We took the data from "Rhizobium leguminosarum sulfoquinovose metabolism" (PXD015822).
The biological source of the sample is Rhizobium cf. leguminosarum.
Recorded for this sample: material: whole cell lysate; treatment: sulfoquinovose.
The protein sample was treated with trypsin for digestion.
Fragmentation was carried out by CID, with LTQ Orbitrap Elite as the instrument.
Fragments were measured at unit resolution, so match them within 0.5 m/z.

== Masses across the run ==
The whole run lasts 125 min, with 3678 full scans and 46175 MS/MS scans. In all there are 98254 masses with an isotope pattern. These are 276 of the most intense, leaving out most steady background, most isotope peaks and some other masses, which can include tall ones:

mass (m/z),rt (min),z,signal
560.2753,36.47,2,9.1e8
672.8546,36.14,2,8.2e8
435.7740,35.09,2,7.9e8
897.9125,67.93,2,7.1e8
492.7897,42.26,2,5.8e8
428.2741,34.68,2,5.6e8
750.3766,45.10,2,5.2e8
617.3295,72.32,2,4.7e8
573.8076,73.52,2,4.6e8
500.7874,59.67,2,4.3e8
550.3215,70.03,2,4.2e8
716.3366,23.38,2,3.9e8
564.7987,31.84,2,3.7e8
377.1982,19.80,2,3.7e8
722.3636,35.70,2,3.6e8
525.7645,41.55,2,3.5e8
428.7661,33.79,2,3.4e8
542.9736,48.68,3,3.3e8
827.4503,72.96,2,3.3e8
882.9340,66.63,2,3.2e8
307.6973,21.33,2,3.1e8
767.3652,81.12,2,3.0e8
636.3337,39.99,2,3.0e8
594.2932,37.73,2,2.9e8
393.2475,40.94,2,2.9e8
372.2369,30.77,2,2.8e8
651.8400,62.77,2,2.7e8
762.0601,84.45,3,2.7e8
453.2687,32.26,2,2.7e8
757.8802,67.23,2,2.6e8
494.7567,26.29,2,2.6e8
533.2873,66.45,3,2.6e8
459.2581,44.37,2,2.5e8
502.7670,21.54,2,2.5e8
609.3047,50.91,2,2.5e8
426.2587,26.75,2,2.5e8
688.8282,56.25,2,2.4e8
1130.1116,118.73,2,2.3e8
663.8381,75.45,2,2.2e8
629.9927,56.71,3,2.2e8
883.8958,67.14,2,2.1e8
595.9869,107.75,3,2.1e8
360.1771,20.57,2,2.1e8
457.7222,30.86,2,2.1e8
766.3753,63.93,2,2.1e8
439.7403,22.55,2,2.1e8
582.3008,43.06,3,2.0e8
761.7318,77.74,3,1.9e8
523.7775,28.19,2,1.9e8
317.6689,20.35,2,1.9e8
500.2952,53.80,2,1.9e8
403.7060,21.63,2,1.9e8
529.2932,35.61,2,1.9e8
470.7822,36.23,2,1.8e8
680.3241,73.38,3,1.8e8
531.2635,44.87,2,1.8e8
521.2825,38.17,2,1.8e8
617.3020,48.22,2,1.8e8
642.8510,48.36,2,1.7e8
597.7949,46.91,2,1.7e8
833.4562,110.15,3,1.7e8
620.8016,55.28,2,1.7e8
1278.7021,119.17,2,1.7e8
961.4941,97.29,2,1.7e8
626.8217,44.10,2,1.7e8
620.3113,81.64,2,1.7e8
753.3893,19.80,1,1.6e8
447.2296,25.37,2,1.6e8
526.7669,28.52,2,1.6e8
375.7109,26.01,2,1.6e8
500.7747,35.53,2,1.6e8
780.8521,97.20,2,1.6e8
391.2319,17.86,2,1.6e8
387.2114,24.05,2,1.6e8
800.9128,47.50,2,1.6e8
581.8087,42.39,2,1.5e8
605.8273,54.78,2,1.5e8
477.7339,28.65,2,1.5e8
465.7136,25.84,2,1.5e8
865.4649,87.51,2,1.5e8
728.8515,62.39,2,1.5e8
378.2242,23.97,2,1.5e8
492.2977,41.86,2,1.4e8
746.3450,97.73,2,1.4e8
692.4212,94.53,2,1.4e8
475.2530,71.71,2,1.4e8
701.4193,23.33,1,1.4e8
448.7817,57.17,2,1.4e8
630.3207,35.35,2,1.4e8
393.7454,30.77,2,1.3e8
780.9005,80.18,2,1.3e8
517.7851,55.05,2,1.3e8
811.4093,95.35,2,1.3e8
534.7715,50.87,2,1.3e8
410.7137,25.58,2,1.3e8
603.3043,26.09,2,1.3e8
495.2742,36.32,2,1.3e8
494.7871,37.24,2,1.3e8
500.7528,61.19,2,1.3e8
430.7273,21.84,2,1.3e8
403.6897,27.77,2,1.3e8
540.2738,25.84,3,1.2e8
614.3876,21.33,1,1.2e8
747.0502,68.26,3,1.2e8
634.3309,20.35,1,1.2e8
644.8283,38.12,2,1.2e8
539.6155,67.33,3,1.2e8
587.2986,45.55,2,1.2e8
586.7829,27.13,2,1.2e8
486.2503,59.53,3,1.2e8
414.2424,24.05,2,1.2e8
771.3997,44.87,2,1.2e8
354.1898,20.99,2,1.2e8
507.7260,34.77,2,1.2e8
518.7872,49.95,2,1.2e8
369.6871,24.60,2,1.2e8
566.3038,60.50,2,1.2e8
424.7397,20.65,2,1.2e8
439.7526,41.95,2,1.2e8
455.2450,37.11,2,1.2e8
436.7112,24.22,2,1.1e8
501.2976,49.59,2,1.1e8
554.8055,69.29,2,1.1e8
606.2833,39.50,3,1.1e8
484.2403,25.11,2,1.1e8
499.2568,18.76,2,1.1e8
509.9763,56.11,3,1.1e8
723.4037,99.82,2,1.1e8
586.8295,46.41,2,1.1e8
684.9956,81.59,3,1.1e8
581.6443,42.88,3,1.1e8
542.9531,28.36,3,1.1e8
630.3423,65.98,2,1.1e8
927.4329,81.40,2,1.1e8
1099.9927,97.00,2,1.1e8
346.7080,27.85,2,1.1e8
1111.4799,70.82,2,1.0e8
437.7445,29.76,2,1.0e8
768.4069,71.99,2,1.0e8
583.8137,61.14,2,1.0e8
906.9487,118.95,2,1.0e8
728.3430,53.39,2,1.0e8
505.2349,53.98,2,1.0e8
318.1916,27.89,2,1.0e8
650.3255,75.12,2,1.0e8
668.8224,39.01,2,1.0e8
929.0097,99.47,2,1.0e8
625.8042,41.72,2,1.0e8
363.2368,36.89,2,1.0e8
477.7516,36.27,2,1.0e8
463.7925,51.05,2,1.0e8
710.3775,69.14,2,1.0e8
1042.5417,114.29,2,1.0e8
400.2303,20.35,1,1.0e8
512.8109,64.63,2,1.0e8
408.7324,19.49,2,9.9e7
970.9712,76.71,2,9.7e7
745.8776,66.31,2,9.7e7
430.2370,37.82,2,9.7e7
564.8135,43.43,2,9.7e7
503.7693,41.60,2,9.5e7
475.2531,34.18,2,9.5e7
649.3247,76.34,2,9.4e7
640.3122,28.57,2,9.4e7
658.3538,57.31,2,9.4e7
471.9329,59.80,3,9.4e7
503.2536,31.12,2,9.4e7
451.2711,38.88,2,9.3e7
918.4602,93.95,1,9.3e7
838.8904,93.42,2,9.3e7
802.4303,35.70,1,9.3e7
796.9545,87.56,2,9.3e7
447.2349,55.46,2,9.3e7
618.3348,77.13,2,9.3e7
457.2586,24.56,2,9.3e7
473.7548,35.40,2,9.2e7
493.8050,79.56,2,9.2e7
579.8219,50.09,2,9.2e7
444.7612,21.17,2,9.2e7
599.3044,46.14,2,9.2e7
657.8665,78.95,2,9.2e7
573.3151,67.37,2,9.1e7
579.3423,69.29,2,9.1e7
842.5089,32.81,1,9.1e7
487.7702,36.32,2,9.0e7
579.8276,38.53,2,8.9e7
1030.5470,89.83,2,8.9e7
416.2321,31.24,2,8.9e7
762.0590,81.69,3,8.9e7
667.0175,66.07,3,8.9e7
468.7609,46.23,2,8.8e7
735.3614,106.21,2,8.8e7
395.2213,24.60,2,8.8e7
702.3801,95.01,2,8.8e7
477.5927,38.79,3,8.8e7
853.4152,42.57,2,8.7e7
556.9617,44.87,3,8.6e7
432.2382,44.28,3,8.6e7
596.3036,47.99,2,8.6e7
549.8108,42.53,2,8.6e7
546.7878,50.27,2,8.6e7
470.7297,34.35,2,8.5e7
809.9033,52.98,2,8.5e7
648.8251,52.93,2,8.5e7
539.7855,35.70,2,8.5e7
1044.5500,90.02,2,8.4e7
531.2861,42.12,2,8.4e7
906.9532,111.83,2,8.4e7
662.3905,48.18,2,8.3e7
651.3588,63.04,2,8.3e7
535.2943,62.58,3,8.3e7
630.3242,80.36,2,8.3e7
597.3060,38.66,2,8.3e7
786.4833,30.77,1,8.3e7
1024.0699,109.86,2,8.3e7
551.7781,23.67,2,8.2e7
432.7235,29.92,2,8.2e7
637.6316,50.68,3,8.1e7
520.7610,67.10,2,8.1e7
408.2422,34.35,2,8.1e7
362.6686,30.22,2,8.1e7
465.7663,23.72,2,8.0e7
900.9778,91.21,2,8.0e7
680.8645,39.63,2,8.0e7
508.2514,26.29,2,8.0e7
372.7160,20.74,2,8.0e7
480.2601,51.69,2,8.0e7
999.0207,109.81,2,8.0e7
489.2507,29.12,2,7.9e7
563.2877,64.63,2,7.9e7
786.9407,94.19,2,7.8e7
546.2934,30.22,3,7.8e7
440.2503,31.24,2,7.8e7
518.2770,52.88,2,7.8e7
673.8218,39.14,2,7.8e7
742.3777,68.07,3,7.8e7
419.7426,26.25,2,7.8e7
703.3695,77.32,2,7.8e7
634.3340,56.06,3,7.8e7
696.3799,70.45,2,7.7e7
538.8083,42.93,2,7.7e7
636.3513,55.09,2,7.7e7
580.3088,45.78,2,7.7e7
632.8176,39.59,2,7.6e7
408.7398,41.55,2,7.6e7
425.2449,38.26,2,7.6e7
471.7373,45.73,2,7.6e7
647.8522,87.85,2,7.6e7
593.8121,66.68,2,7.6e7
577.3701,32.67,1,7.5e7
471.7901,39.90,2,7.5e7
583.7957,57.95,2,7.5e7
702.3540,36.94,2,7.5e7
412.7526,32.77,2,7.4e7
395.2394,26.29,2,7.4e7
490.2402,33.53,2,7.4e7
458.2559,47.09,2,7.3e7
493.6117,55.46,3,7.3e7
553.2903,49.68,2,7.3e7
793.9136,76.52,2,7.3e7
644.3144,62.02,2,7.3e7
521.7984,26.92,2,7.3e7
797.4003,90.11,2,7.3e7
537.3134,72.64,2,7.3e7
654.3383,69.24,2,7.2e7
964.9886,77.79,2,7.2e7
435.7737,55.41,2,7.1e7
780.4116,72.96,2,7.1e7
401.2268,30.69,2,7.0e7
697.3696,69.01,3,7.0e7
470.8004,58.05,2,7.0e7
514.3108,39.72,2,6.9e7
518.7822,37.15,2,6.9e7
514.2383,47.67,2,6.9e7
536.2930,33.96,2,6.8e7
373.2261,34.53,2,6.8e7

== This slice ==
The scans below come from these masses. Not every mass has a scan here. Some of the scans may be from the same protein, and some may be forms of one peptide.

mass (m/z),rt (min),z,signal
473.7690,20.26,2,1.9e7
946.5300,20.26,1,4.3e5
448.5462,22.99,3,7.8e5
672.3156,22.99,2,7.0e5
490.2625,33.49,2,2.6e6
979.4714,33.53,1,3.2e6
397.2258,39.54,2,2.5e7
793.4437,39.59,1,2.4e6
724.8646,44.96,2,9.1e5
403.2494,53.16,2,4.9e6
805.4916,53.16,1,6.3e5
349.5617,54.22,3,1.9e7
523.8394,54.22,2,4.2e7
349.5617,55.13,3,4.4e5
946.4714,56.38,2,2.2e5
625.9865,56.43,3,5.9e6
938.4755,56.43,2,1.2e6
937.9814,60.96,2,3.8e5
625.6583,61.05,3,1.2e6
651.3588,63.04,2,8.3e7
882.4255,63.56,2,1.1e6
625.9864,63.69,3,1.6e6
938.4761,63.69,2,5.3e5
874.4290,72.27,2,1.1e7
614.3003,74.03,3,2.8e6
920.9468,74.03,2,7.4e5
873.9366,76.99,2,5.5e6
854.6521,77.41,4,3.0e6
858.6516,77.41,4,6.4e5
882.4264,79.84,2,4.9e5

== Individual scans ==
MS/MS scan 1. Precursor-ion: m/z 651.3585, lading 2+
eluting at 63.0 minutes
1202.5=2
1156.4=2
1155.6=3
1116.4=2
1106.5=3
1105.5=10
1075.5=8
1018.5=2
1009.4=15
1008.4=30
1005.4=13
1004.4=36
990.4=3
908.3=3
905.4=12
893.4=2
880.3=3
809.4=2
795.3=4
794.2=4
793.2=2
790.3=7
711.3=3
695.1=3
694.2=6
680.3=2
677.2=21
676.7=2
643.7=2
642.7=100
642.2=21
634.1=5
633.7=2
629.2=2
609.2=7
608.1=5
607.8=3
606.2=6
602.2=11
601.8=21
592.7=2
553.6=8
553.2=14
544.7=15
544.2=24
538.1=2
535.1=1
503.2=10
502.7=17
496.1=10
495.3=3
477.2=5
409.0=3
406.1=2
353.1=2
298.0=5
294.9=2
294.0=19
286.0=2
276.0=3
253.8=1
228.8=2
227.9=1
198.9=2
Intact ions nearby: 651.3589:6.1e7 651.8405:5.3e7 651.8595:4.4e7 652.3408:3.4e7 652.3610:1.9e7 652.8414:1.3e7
Top candidate: VPTPNVSVVDFK
How sure: near certain, 99%
Explained peaks:
- 294.0: y2
- 409.0: y3
- 694.2: y6
- 793.2: y7
- 1004.4: y9
- 502.7: y9++
- 1105.5: y10
- 553.2: y10++
- 601.8: y11++
- 298.0: b3
- 608.1: b6
- 794.2: b8
- 893.4: b9
- 1008.4: b10
- 276.0: y2-H2O
- 544.2: y10-H2O++
- 592.7: y11-H2O++
- 990.4: b10-H2O
- 677.2: b7-H2O or y6-NH3
- 642.7: parent-H2O++
- 1005.4: y9 13C
- 1009.4: b10 13C
- 1106.5: y10 13C

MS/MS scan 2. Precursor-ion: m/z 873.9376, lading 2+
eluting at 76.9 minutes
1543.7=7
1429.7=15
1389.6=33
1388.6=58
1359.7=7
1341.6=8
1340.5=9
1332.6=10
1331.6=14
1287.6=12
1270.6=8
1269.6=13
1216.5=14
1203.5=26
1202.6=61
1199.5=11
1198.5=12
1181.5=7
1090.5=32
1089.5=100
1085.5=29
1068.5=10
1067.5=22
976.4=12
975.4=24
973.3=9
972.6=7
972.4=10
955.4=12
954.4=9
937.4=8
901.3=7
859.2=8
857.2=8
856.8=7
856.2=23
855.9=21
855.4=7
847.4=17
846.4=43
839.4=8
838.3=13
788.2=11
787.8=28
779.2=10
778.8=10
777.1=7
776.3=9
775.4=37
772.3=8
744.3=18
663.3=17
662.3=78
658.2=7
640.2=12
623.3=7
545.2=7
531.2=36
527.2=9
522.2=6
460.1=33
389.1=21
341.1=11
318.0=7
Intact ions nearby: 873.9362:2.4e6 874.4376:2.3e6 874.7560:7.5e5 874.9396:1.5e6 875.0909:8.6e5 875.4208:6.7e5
Top candidate: ATSVGEINEAIMAAANGK
How sure: near certain, 99%
Explained peaks:
- 318.0: y3
- 389.1: y4
- 460.1: y5
- 531.2: y6
- 662.3: y7
- 775.4: y8
- 846.4: y9
- 975.4: y10
- 1089.5: y11
- 1202.6: y12
- 1331.6: y13
- 1388.6: y14
- 787.8: y16++
- 838.3: y17++
- 545.2: b6
- 658.2: b7
- 772.3: b8
- 901.3: b9
- 972.4: b10
- 1085.5: b11
- 1216.5: b12
- 1287.6: b13
- 1429.7: b15
- 1543.7: b16
- 341.1: b4-H2O
- 527.2: b6-H2O
- 640.2: b7-H2O
- 954.4: b10-H2O
- 955.4: b10-NH3
- 1067.5: b11-H2O
- 1198.5: b12-H2O
- 1269.6: b13-H2O
- 1340.5: b14-H2O
- 744.3: a8 or y15++
- 663.3: y7 13C
- 776.3: y8 13C
- 847.4: y9 13C
- 976.4: y10 13C
- 1068.5: b11-H2O 13C
- 1090.5: y11 13C
- 1203.5: y12 13C
- 1332.6: y13 13C
- 1341.6: b14-H2O 13C
- 1389.6: y14 13C

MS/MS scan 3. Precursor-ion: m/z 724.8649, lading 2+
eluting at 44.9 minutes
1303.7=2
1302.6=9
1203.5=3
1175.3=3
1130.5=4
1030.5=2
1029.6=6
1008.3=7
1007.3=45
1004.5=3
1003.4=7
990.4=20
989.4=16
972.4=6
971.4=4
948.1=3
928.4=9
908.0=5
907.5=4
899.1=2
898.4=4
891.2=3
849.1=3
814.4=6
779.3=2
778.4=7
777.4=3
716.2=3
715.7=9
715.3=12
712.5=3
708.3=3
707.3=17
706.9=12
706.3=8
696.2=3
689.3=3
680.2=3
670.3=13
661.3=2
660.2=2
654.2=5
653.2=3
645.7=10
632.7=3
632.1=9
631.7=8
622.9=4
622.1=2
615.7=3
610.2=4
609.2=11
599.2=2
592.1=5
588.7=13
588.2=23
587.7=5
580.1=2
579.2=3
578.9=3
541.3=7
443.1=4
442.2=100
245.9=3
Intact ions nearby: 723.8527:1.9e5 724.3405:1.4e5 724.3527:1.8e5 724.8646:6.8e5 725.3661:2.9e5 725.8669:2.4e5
Top candidate: ASC[Carbamidomethyl]TTNC[Carbamidomethyl]LVPVVK
How sure: near certain, 99%
Explained peaks:
- 442.2: y4
- 541.3: y5
- 814.4: y7
- 928.4: y8
- 1029.6: y9
- 1130.5: y10
- 645.7: y11++
- 689.3: y12++
- 1007.3: b9
- 1203.5: b11
- 1302.6: b12
- 891.2: b8-NH3
- 989.4: b9-H2O
- 990.4: b9-NH3
- 715.7: parent-H2O++
- 443.1: y4 13C
- 1008.3: b9 13C
- 1030.5: y9 13C
- 1303.7: b12 13C

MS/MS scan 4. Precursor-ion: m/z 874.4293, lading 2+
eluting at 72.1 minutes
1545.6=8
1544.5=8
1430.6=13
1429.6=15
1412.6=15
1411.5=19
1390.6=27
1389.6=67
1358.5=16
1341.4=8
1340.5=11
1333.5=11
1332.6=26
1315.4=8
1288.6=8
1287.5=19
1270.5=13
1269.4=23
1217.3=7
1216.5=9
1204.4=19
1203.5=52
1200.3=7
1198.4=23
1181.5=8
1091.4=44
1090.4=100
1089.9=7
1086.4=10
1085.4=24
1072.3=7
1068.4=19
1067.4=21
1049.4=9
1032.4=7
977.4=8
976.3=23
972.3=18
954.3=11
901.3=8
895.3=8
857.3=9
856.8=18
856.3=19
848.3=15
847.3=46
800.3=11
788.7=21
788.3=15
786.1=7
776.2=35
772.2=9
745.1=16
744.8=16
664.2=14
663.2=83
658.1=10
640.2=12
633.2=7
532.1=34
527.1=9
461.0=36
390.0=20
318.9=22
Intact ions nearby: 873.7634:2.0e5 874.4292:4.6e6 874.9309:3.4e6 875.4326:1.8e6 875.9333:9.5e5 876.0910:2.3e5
Compared with scan 2, the neutral mass is about 0.98 Da heavier. The peaks in common include scan 2's b7, b8, b9, b10, b11, b12, b13 and b15.
Top candidate: ATSVGEINEAIMAAAN[Deamidated]GK
How sure: very likely, 95%
Explained peaks:
- 318.9: y3
- 390.0: y4
- 461.0: y5
- 532.1: y6
- 663.2: y7
- 776.2: y8
- 847.3: y9
- 976.3: y10
- 1090.4: y11
- 1203.5: y12
- 1332.6: y13
- 1389.6: y14
- 744.8: y15++
- 788.3: y16++
- 658.1: b7
- 772.2: b8
- 901.3: b9
- 972.3: b10
- 1085.4: b11
- 1216.5: b12
- 1287.5: b13
- 1358.5: b14
- 1429.6: b15
- 1544.5: b16
- 1072.3: y11-H2O
- 1315.4: y13-NH3
- 527.1: b6-H2O
- 640.2: b7-H2O
- 954.3: b10-H2O
- 1067.4: b11-H2O
- 1198.4: b12-H2O
- 1269.4: b13-H2O
- 1340.5: b14-H2O
- 1411.5: b15-H2O
- 664.2: y7 13C
- 848.3: y9 13C
- 977.4: y10 13C
- 1086.4: b11 13C
- 1091.4: y11 13C
- 1204.4: y12 13C
- 1217.3: b12 13C
- 1288.6: b13 13C
- 1333.5: y13 13C
- 1390.6: y14 13C
- 1412.6: b15-H2O 13C
- 1430.6: b15 13C
- 1545.6: b16 13C

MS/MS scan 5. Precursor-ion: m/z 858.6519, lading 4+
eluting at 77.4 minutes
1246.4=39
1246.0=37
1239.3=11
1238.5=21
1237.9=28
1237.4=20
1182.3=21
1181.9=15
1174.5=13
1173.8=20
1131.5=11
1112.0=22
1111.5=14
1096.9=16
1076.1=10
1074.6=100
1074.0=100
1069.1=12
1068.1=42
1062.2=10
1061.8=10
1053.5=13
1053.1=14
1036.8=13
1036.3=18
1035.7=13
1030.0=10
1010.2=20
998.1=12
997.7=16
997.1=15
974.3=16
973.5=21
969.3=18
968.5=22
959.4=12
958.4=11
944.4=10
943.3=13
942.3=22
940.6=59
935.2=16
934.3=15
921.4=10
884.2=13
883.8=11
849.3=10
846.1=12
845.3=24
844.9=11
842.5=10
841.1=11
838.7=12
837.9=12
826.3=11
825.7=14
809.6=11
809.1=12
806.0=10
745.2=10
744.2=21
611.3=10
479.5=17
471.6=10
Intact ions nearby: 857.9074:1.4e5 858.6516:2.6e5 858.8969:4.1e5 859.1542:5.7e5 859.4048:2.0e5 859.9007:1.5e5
Top candidate: VLDDAVGIDHGFM[Oxidation]TTIHSYTGDQPTLDTMHK
How sure: toss-up, 50%
Runners-up: VLDDAVGIDHGFMTTIHSYTGDQPTLDTM[Oxidation]HK [toss-up, 40%]
These differ only in where the modification sits.
Explained peaks, taking the likeliest candidate:
- 744.2: y6
- 845.3: y7
- 942.3: y8
- 1096.9: y19++
- 940.6: y25+++
- 1074.0: y29+++
- 1246.0: b23++
- 1074.6: b11-H2O
- 745.2: y6 13C
- 943.3: y8 13C

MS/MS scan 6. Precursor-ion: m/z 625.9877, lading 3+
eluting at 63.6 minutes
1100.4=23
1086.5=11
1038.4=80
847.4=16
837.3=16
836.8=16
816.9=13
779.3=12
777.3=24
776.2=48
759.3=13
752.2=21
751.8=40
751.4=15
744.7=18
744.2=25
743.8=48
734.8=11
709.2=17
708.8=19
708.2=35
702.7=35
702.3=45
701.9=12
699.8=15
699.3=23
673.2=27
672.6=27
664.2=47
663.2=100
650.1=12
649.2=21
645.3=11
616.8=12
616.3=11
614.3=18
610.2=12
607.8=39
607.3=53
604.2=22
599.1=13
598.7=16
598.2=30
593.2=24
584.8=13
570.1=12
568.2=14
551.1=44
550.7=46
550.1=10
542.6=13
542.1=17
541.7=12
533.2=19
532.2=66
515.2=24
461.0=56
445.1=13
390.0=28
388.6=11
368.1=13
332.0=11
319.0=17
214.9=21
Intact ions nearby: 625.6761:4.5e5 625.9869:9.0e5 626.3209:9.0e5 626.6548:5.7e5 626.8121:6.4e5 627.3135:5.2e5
Against scan 4, the neutral mass is about 128.10 Da heavier. The peaks in common include scan 4's y3, y4, y5, y6, y7, y8 and y9. Shifted by that mass: that scan's b10 to 1100.4 (b11 here).
Top candidate: KATSVGEINEAIMAAAN[Deamidated]GK
How sure: near certain, 98%
Explained peaks:
- 319.0: y3
- 390.0: y4
- 461.0: y5
- 532.2: y6
- 663.2: y7
- 776.2: y8
- 388.6: y8++
- 847.4: y9
- 673.2: b7
- 1100.4: b11
- 550.7: b11++
- 607.3: b12++
- 672.6: b13++
- 708.2: b14++
- 743.8: b15++
- 836.8: b17++
- 759.3: y8-NH3
- 541.7: b11-H2O++
- 598.2: b12-H2O++
- 699.3: b14-H2O++
- 734.8: b15-H2O++
- 515.2: b10++ or y6-NH3
- 779.3: b16++ or y16-H2O++
- 533.2: y6 13C
- 664.2: y7 13C
- 777.3: y8 13C

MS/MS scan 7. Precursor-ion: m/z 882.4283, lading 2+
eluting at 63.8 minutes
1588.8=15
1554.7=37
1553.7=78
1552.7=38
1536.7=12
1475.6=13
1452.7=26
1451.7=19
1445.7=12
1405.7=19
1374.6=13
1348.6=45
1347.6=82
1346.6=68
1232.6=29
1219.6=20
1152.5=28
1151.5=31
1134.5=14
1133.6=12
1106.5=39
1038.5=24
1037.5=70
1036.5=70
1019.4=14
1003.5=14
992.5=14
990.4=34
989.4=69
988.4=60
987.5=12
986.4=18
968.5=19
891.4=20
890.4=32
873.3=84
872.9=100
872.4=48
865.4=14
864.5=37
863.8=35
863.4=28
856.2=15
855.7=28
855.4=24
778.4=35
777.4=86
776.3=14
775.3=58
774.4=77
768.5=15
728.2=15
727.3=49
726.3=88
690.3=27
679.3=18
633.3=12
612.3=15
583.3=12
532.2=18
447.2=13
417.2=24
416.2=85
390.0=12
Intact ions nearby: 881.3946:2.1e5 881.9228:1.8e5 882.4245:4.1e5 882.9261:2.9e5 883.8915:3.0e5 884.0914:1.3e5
Compared with scan 4, this peptide measures about 16.00 Da heavier. Recurring here: that scan's y4 and y6. Shifted by that mass: that scan's b12 to 1232.6, b14 to 1374.6, b15 to 1445.7, y7 to 679.3, y9 to 863.4.
Top candidate: ATSVGEINEAIM[Oxidation]AAAN[Deamidated]GK
How sure: very likely, 95%
Explained peaks:
- 390.0: y4
- 532.2: y6
- 679.3: y7
- 863.4: y9
- 992.5: y10
- 1106.5: y11
- 1219.6: y12
- 1405.7: y14
- 416.2: b5
- 1232.6: b12
- 1374.6: b14
- 1445.7: b15
- 774.4: y8-H2O
- 873.3: parent-H2O++
- 417.2: b5 13C

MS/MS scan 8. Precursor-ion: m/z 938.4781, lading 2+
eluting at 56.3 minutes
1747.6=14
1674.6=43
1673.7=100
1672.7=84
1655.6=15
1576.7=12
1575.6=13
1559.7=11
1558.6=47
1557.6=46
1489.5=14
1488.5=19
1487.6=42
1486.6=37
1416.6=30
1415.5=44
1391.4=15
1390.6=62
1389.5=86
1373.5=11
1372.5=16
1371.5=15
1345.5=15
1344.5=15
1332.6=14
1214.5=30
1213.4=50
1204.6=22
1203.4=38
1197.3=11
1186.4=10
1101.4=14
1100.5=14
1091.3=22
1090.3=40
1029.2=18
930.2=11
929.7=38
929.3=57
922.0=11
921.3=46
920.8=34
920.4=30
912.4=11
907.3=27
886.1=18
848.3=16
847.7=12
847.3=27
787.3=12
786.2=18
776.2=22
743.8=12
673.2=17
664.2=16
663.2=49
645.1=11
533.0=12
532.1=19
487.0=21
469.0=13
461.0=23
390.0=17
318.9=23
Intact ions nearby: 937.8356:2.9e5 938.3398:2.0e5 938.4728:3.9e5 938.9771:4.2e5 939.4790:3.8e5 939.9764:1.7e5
The same neutral mass as scan 6, at another charge, but 7 min earlier. Recurring here: that scan's b15++, y3, y4, y5, y6, y7, y8 and y9.
Top candidate: KATSVGEINEAIMAAAN[Deamidated]GK
How sure: very likely, 95%
Explained peaks:
- 318.9: y3
- 390.0: y4
- 461.0: y5
- 532.1: y6
- 663.2: y7
- 776.2: y8
- 847.3: y9
- 1090.3: y11
- 1203.4: y12
- 1332.6: y13
- 1389.5: y14
- 1488.5: y15
- 1575.6: y16
- 1747.6: y18
- 487.0: b5
- 673.2: b7
- 786.2: b8
- 1029.2: b10
- 1100.5: b11
- 1213.4: b12
- 1344.5: b13
- 1415.5: b14
- 1486.6: b15
- 743.8: b15++
- 1557.6: b16
- 1672.7: b17
- 1186.4: y12-NH3
- 1371.5: y14-H2O
- 1372.5: y14-NH3
- 469.0: b5-H2O
- 1655.6: b17-NH3
- 645.1: y7-H2O or a7
- 929.3: parent-H2O++
- 664.2: y7 13C
- 1091.3: y11 13C
- 1204.6: y12 13C
- 1214.5: b12 13C
- 1345.5: b13 13C
- 1373.5: y14-NH3 13C
- 1390.6: y14 13C
- 1416.6: b14 13C
- 1487.6: b15 13C
- 1489.5: y15 13C
- 1558.6: b16 13C
- 1576.7: y16 13C
- 1673.7: b17 13C

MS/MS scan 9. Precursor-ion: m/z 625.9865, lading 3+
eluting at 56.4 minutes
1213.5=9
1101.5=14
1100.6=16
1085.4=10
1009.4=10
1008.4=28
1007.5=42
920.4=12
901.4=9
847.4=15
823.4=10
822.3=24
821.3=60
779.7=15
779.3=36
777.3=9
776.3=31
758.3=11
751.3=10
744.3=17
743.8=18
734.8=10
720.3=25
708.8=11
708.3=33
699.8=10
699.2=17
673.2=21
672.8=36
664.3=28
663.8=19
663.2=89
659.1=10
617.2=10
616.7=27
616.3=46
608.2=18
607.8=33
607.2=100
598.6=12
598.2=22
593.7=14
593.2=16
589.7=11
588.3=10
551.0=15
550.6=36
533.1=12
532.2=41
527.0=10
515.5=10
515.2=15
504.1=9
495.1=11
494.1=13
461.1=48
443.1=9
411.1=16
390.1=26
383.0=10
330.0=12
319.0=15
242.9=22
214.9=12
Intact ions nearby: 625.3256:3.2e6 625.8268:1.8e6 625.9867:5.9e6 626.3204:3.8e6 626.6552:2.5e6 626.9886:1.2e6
Same precursor as scan 6, but 7 min earlier. Recurring here: scan 6's b15++, y3, y4, y5, y6, y7, y8 and y9.
Top candidate: KATSVGEINEAIMAAAN[Deamidated]GK
How sure: very likely, 85%
Explained peaks:
- 319.0: y3
- 390.1: y4
- 461.1: y5
- 532.2: y6
- 663.2: y7
- 776.3: y8
- 847.4: y9
- 550.6: b11++
- 1213.5: b12
- 607.2: b12++
- 672.8: b13++
- 708.3: b14++
- 743.8: b15++
- 779.3: b16++
- 598.2: b12-H2O++
- 663.8: b13-H2O++
- 699.2: b14-H2O++
- 734.8: b15-H2O++
- 515.2: b10++ or y6-NH3
- 533.1: y6 13C
- 777.3: y8 13C

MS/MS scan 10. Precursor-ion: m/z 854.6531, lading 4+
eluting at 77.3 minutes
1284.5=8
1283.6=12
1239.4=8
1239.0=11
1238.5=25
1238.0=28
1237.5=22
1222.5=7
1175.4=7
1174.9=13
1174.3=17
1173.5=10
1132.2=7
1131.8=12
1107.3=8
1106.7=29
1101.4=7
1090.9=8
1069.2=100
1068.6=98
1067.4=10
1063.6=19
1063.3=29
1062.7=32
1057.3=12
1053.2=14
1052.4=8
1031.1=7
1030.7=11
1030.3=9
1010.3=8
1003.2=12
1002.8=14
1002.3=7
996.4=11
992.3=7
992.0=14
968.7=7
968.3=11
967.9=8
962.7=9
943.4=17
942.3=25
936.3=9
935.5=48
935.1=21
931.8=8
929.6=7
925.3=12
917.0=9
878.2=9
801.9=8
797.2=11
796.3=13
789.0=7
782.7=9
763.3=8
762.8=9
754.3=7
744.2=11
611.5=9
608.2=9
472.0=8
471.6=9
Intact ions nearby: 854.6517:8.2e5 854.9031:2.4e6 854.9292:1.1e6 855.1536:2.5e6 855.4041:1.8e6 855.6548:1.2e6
Top candidate: VLDDAVGIDHGFMTTIHSYTGDQPTLDTMHK
How sure: near certain, 99%
Explained peaks:
- 744.2: y6
- 942.3: y8
- 472.0: y8++
- 935.5: y25+++
- 968.3: y26+++
- 992.0: y27+++
- 1030.3: y28+++
- 1068.6: y29+++
- 1173.5: b22++
- 1238.0: b23++
- 1052.4: y9-H2O
- 1062.7: y29-H2O+++
- 943.4: y8 13C

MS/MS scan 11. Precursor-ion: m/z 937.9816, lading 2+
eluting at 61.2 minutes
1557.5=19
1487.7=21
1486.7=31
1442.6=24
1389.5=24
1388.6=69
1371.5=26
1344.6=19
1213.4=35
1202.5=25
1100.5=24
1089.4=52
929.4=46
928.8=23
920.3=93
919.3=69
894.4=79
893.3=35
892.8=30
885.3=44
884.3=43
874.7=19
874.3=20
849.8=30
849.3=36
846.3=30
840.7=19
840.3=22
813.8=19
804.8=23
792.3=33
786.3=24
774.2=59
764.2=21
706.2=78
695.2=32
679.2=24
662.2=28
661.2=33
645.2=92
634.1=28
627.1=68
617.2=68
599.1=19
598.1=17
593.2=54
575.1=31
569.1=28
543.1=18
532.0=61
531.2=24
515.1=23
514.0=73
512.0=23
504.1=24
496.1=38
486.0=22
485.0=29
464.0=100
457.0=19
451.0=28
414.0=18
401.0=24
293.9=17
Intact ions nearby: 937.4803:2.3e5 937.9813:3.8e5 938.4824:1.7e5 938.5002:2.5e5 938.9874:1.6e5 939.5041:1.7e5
Against scan 8, this peptide measures about 0.99 Da lighter. Shared peaks include scan 8's b8, b11, b12, b13 and b15.
Top candidate: KATSVGEINEAIMAAANGK
How sure: near certain, 99%
Explained peaks:
- 531.2: y6
- 846.3: y9
- 1089.4: y11
- 1202.5: y12
- 1388.6: y14
- 695.2: y14++
- 786.3: b8
- 1100.5: b11
- 1213.4: b12
- 1344.6: b13
- 1486.7: b15
- 1371.5: y14-NH3
- 1557.5: b16 or y16-NH3
- 928.8: parent-H2O++
- 1389.5: y14 13C

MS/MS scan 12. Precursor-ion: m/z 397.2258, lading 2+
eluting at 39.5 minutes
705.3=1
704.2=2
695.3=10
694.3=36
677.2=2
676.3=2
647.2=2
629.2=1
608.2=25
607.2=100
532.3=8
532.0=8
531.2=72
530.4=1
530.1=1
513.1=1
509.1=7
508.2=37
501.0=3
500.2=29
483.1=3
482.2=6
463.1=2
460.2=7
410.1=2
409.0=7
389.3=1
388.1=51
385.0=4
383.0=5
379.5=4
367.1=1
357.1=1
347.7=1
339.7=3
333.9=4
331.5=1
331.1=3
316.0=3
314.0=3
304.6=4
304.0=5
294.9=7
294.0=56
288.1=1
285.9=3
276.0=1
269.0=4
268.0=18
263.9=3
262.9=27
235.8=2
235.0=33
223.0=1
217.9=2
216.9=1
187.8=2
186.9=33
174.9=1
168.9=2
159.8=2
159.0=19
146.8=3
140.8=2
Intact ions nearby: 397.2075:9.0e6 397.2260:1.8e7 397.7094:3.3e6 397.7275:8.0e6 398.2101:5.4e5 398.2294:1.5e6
Compared with scan 1, the neutral mass is about 508.27 Da lighter. Shared peaks include that scan's y2, y3 and y6. Shifted by that mass: scan 1's b8 to 285.9 (b3 here), b9 to 385.0 (b4 here), b10 to 500.2 (b5 here).
Top candidate: VSVVDFK
How sure: near certain, 99%
Explained peaks:
- 146.8: y1
- 294.0: y2
- 409.0: y3
- 508.2: y4
- 607.2: y5
- 304.0: y5++
- 694.3: y6
- 186.9: b2
- 285.9: b3
- 385.0: b4
- 500.2: b5
- 647.2: b6
- 268.0: b3-H2O
- 482.2: b5-H2O
- 159.0: a2
- 388.1: parent-H2O++
- 410.1: y3 13C
- 501.0: b5 13C
- 509.1: y4 13C
- 608.2: y5 13C
- 695.3: y6 13C

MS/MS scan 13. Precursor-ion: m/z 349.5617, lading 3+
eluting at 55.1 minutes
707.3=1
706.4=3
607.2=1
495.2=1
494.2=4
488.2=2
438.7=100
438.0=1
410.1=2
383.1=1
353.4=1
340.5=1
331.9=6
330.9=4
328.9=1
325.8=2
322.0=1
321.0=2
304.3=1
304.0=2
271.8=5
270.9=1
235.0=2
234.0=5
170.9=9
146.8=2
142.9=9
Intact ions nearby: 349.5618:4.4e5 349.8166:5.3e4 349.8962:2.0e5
Top candidate: AVGLVLPHLK
How sure: near certain, 99%
Explained peaks:
- 494.2: y4
- 706.4: y6
- 438.7: y8++
- 170.9: b2
- 142.9: a2
- 495.2: y4 13C
- 707.3: y6 13C

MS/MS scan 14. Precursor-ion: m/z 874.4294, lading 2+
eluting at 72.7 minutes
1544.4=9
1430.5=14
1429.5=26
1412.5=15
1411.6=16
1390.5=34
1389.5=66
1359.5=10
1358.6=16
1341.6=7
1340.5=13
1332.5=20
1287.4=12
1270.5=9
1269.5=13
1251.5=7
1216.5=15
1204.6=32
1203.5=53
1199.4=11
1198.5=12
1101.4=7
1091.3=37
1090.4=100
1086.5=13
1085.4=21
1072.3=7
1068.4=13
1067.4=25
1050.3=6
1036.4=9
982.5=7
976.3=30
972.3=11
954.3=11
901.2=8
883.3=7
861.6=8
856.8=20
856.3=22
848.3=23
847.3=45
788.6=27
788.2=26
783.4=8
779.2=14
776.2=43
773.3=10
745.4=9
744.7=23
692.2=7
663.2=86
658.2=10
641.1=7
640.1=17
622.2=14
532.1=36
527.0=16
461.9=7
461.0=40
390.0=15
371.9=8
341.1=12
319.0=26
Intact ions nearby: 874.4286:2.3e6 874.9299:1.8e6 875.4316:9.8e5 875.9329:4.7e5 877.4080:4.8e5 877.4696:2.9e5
Same precursor as scan 4. Recurring here: scan 4's y9, y10, y11, y12, y13, y14, y15++ and y16++.
Top candidate: ATSVGEINEAIMAAAN[Deamidated]GK
How sure: very likely, 95%
Explained peaks:
- 319.0: y3
- 390.0: y4
- 461.0: y5
- 532.1: y6
- 663.2: y7
- 776.2: y8
- 847.3: y9
- 976.3: y10
- 1090.4: y11
- 1203.5: y12
- 1332.5: y13
- 1389.5: y14
- 744.7: y15++
- 788.2: y16++
- 658.2: b7
- 901.2: b9
- 972.3: b10
- 1085.4: b11
- 1216.5: b12
- 1287.4: b13
- 1358.6: b14
- 1429.5: b15
- 1072.3: y11-H2O
- 779.2: y16-H2O++
- 341.1: b4-H2O
- 527.0: b6-H2O
- 640.1: b7-H2O
- 883.3: b9-H2O
- 954.3: b10-H2O
- 1067.4: b11-H2O
- 1198.5: b12-H2O
- 1269.5: b13-H2O
- 1340.5: b14-H2O
- 1411.6: b15-H2O
- 461.9: y5 13C
- 641.1: b7-H2O 13C
- 848.3: y9 13C
- 1086.5: b11 13C
- 1091.3: y11 13C
- 1204.6: y12 13C
- 1359.5: b14 13C
- 1390.5: y14 13C
- 1430.5: b15 13C

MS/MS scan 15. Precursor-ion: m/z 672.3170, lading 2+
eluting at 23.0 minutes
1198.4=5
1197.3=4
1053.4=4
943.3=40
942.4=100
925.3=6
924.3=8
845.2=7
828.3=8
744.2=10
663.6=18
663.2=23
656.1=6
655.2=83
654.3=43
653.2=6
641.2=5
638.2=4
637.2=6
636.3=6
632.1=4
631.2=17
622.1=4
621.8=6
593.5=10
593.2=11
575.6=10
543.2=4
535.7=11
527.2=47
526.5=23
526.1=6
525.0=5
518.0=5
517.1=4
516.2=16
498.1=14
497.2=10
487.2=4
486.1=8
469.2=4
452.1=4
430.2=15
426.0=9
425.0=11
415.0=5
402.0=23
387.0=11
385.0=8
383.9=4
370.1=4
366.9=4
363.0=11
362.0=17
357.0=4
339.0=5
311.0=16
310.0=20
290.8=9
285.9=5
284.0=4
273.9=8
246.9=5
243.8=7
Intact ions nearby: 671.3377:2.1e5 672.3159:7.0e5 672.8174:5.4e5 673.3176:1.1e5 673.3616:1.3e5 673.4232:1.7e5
Top candidate: TGDQPTLDTMHK
How sure: near certain, 99%
Explained peaks:
- 284.0: y2
- 415.0: y3
- 516.2: y4
- 631.2: y5
- 744.2: y6
- 942.4: y8
- 535.7: y9++
- 593.2: y10++
- 621.8: y11++
- 273.9: b3
- 402.0: b4
- 828.3: b8
- 1197.3: b11
- 498.1: y4-H2O
- 924.3: y8-H2O
- 1053.4: y9-NH3
- 385.0: b4-NH3
- 663.2: parent-H2O++
- 517.1: y4 13C
- 632.1: y5 13C
- 943.3: y8 13C

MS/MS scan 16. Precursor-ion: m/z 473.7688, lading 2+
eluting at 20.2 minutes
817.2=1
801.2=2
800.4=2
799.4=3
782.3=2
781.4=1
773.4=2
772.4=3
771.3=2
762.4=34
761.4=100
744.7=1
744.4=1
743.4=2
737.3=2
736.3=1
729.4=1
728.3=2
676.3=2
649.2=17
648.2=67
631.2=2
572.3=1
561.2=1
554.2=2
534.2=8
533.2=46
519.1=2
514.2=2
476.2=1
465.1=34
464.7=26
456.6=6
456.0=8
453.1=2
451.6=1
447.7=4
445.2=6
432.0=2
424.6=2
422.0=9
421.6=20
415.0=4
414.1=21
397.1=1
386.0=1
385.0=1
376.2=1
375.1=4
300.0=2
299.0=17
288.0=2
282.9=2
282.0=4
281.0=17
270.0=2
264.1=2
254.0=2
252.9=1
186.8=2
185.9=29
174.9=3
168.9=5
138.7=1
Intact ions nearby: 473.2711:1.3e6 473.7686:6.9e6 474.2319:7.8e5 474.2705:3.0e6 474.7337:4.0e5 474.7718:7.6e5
Top candidate: GKLDGTSIR
How sure: near certain, 99%
Explained peaks:
- 174.9: y1
- 375.1: y3
- 533.2: y5
- 648.2: y6
- 761.4: y7
- 445.2: y8++
- 185.9: b2
- 299.0: b3
- 414.1: b4
- 772.4: b8
- 270.0: y2-H2O
- 743.4: y7-H2O
- 168.9: b2-NH3
- 281.0: b3-H2O
- 554.2: b6-H2O
- 464.7: parent-H2O++
- 376.2: y3 13C
- 415.0: b4 13C
- 534.2: y5 13C
- 649.2: y6 13C
- 744.4: y7-H2O 13C
- 762.4: y7 13C
- 773.4: b8 13C

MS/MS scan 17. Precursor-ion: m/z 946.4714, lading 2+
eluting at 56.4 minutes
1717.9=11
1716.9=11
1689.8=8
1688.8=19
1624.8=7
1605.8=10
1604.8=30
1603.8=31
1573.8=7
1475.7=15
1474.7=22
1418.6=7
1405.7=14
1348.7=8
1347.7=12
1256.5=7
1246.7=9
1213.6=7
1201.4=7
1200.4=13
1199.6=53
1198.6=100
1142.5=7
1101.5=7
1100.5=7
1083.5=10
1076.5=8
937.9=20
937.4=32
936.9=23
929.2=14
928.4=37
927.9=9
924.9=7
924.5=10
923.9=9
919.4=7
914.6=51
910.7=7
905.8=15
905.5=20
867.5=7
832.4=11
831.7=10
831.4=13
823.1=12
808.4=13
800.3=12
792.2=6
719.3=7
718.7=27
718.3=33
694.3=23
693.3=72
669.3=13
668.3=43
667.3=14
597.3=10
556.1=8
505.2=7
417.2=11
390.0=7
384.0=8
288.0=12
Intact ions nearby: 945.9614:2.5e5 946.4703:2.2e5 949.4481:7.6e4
Top candidate: SAAPEATGLREDFEELR isolated at M+1
How sure: very likely, 90%
Explained peaks:
- 417.2: y3
- 693.3: y5
- 808.4: y6
- 718.3: y12++
- 831.4: y14++
- 1083.5: b11
- 1198.6: b12
- 1474.7: b14
- 1603.8: b15
- 1716.9: b16
- 919.4: y7-H2O
- 1076.5: y8-NH3
- 1246.7: y10-NH3
- 1347.7: y11-NH3
- 1418.6: y12-NH3
- 667.3: b8-H2O
- 1688.8: a16
- 936.9: parent-H2O++
- 694.3: y5 13C
- 1199.6: b12 13C
- 1348.7: y11-NH3 13C
- 1475.7: b14 13C
- 1604.8: b15 13C
- 1717.9: b16 13C

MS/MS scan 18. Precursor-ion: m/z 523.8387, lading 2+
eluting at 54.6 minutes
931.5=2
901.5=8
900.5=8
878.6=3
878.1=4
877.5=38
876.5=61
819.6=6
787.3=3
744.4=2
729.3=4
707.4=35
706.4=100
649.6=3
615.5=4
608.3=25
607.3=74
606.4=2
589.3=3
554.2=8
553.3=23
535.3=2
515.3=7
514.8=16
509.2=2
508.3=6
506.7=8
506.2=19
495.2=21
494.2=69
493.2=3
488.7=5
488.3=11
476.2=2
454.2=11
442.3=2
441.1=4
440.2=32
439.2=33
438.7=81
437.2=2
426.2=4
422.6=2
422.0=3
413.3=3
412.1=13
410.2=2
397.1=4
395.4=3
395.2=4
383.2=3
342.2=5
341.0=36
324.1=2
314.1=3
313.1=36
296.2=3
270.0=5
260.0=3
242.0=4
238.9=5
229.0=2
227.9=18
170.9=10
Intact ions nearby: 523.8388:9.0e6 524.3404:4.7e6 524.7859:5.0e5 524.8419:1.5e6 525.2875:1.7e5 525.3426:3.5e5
Same neutral mass as scan 13, at another charge. The peaks in common include that scan's b2, y4, y6 and y8++.
Top candidate: AVGLVLPHLK
How sure: near certain, 99%
Explained peaks:
- 397.1: y3
- 494.2: y4
- 607.3: y5
- 706.4: y6
- 819.6: y7
- 410.2: y7++
- 876.5: y8
- 438.7: y8++
- 488.3: y9++
- 170.9: b2
- 227.9: b3
- 341.0: b4
- 553.3: b6
- 787.3: b8
- 900.5: b9
- 476.2: y4-H2O
- 589.3: y5-H2O
- 535.3: b6-H2O
- 313.1: a4
- 412.1: a5
- 514.8: parent-H2O++
- 495.2: y4 13C
- 554.2: b6 13C
- 608.3: y5 13C
- 707.4: y6 13C
- 877.5: y8 13C

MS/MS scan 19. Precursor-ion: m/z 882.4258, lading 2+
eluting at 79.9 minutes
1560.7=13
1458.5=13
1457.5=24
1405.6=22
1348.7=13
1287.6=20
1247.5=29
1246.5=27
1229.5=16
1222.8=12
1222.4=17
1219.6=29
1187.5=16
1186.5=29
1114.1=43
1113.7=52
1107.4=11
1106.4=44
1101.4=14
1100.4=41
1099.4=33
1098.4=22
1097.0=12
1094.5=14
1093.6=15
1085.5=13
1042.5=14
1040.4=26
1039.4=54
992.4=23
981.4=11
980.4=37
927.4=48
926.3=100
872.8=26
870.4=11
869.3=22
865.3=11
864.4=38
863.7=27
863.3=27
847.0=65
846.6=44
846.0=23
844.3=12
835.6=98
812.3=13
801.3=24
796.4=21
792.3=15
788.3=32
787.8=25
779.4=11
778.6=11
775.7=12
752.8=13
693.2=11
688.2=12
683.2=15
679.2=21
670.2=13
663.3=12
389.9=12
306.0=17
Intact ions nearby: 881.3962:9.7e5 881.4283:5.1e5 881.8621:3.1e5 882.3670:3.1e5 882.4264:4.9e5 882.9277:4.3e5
The same precursor as scan 7, but 16 min later. The peaks in common include that scan's y4, y7, y9, y10, y11, y12 and y14.
Top candidate: ATSVGEINEAIM[Oxidation]AAAN[Deamidated]GK
How sure: very likely, 95%
Explained peaks:
- 389.9: y4
- 679.2: y7
- 792.3: y8
- 863.3: y9
- 992.4: y10
- 1106.4: y11
- 1219.6: y12
- 1348.7: y13
- 1405.6: y14
- 752.8: y15++
- 796.4: y16++
- 847.0: y17++
- 1085.5: b11
- 1560.7: b16
- 1107.4: y11 13C

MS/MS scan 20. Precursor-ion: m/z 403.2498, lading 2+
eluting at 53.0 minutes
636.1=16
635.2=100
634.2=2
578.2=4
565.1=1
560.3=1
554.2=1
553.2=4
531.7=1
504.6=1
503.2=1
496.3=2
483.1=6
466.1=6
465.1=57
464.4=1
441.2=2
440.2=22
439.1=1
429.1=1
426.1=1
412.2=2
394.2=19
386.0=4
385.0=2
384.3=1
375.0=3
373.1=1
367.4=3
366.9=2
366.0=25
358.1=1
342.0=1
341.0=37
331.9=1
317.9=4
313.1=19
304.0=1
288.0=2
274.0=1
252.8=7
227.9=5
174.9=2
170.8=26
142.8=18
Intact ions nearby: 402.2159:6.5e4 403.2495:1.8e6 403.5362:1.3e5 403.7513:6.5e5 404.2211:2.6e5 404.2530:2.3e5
Against scan 18, the neutral mass is about 241.18 Da lighter. Recurring here: scan 18's b2, b3, b4 and b6. Moved by the same mass: that scan's y4 to 252.8 (y2 here), y5 to 366.0 (y3 here), y6 to 465.1 (y4 here), y7 to 578.2 (y5 here), y8 to 635.2 (y6 here).
Top candidate: AVGLVLPH
How sure: near certain, 99%
Explained peaks:
- 252.8: y2
- 366.0: y3
- 465.1: y4
- 578.2: y5
- 635.2: y6
- 317.9: y6++
- 170.8: b2
- 227.9: b3
- 341.0: b4
- 440.2: b5
- 553.2: b6
- 142.8: a2
- 313.1: a4
- 412.2: a5
- 394.2: parent-H2O++
- 366.9: y3 13C
- 441.2: b5 13C
- 466.1: y4 13C
- 554.2: b6 13C
- 636.1: y6 13C

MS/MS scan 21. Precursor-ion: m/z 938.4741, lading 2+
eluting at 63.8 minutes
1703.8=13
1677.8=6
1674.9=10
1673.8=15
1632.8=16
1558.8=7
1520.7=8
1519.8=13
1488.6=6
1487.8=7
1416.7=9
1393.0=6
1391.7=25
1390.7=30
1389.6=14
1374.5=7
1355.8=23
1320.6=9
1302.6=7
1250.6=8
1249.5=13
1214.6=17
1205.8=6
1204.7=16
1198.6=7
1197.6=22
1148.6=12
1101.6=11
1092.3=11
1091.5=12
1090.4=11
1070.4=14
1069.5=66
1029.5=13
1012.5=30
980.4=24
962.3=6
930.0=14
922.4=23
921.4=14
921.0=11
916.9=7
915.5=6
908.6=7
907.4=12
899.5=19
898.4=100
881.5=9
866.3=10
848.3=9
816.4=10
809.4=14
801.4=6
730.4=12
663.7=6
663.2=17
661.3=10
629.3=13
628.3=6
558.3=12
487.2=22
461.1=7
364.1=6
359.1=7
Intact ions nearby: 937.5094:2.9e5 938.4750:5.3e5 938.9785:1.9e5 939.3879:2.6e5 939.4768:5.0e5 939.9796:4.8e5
Top candidate: not identified

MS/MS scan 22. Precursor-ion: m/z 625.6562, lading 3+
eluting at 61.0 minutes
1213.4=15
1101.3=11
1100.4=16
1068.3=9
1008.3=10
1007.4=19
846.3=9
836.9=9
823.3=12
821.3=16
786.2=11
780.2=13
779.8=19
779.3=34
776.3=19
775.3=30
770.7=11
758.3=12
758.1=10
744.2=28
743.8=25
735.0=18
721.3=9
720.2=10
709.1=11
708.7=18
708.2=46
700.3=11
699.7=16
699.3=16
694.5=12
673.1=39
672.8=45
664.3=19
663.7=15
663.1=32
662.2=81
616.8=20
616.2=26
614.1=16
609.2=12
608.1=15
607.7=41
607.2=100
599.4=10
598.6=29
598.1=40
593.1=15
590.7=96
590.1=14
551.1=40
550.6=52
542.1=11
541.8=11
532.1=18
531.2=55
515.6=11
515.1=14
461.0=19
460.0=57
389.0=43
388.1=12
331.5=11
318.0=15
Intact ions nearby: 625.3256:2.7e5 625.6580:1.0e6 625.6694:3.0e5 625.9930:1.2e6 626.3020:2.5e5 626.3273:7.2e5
The same neutral mass as scan 11, in a different charge state and at about the same time. The peaks in common include that scan's b8, b11, b12, y6 and y9.
Top candidate: KATSVGEINEAIMAAANGK
How sure: near certain, 99%
Explained peaks:
- 318.0: y3
- 389.0: y4
- 460.0: y5
- 531.2: y6
- 662.2: y7
- 331.5: y7++
- 775.3: y8
- 846.3: y9
- 388.1: b4
- 786.2: b8
- 515.1: b10++
- 1100.4: b11
- 550.6: b11++
- 1213.4: b12
- 607.2: b12++
- 672.8: b13++
- 708.2: b14++
- 743.8: b15++
- 779.3: b16++
- 541.8: b11-H2O++
- 598.1: b12-H2O++
- 663.7: b13-H2O++
- 699.3: b14-H2O++
- 461.0: y5 13C
- 532.1: y6 13C
- 663.1: y7 13C
- 776.3: y8 13C
- 1101.3: b11 13C

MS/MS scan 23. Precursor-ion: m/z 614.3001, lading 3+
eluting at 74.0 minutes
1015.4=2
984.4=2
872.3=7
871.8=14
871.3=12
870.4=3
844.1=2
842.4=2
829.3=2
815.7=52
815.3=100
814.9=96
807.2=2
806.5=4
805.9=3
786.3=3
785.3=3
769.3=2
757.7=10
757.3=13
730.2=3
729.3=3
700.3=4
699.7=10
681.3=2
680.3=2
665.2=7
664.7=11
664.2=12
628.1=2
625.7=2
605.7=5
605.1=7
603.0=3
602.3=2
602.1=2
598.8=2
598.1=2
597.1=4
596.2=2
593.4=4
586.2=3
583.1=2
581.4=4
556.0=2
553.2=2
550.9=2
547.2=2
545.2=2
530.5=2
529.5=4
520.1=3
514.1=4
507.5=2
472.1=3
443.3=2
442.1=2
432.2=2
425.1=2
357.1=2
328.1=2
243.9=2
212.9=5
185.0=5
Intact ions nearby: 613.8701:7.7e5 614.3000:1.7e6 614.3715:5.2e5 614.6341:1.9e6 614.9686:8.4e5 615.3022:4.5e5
Top candidate: VLDDAVGIDHGFMTTIH
How sure: near certain, 99%
Explained peaks:
- 602.1: y5
- 472.1: y8++
- 586.2: y10++
- 664.2: y12++
- 699.7: y13++
- 757.3: y14++
- 815.3: y15++
- 871.8: y16++
- 212.9: b2
- 328.1: b3
- 514.1: b5
- 185.0: a2

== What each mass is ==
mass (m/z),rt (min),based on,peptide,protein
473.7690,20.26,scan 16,GKLDGTSIR,gapA
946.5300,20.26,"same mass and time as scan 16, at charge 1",GKLDGTSIR,gapA
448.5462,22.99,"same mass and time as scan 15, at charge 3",TGDQPTLDTMHK,gapA
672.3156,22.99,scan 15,TGDQPTLDTMHK,gapA
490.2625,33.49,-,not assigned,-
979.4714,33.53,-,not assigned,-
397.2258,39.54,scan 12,VSVVDFK,gapA
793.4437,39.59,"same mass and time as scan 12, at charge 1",VSVVDFK,gapA
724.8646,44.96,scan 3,ASC[Carbamidomethyl]TTNC[Carbamidomethyl]LVPVVK,gapA
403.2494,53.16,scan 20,AVGLVLPH,gapA
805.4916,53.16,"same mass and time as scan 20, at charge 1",AVGLVLPH,gapA
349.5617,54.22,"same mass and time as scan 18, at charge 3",AVGLVLPHLK,gapA
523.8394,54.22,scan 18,AVGLVLPHLK,gapA
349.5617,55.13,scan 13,AVGLVLPHLK,gapA
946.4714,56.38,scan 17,SAAPEATGLREDFEELR isolated at M+1,-
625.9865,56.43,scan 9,KATSVGEINEAIMAAAN[Deamidated]GK,gapA
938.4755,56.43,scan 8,KATSVGEINEAIMAAAN[Deamidated]GK,gapA
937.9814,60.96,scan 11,KATSVGEINEAIMAAANGK,gapA
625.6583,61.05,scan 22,KATSVGEINEAIMAAANGK,gapA
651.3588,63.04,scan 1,VPTPNVSVVDFK,gapA
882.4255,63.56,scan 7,ATSVGEINEAIM[Oxidation]AAAN[Deamidated]GK,gapA
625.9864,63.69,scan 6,KATSVGEINEAIMAAAN[Deamidated]GK,gapA
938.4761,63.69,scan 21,not assigned,-
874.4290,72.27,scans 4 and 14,ATSVGEINEAIMAAAN[Deamidated]GK,gapA
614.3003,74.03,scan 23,VLDDAVGIDHGFMTTIH,gapA
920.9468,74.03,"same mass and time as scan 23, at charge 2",VLDDAVGIDHGFMTTIH,gapA
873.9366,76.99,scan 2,ATSVGEINEAIMAAANGK,gapA
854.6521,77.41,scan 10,VLDDAVGIDHGFMTTIHSYTGDQPTLDTMHK,gapA
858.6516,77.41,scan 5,VLDDAVGIDHGFM[Oxidation]TTIHSYTGDQPTLDTMHK (site uncertain),gapA
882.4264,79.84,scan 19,ATSVGEINEAIM[Oxidation]AAAN[Deamidated]GK,gapA

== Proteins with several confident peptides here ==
- Scans 1, 2, 3, 4, 5, 6, 7, 8, 9, 10, 11, 12, 13, 14, 15, 16, 18, 19, 20, 22 and 23: 11 peptides of Glyceraldehyde-3-phosphate dehydrogenase (gapA, A0A154ILG0, Rhizobium leguminosarum). These scans cover residues 152-195, 217-247 and 252-270 of its 336 residues.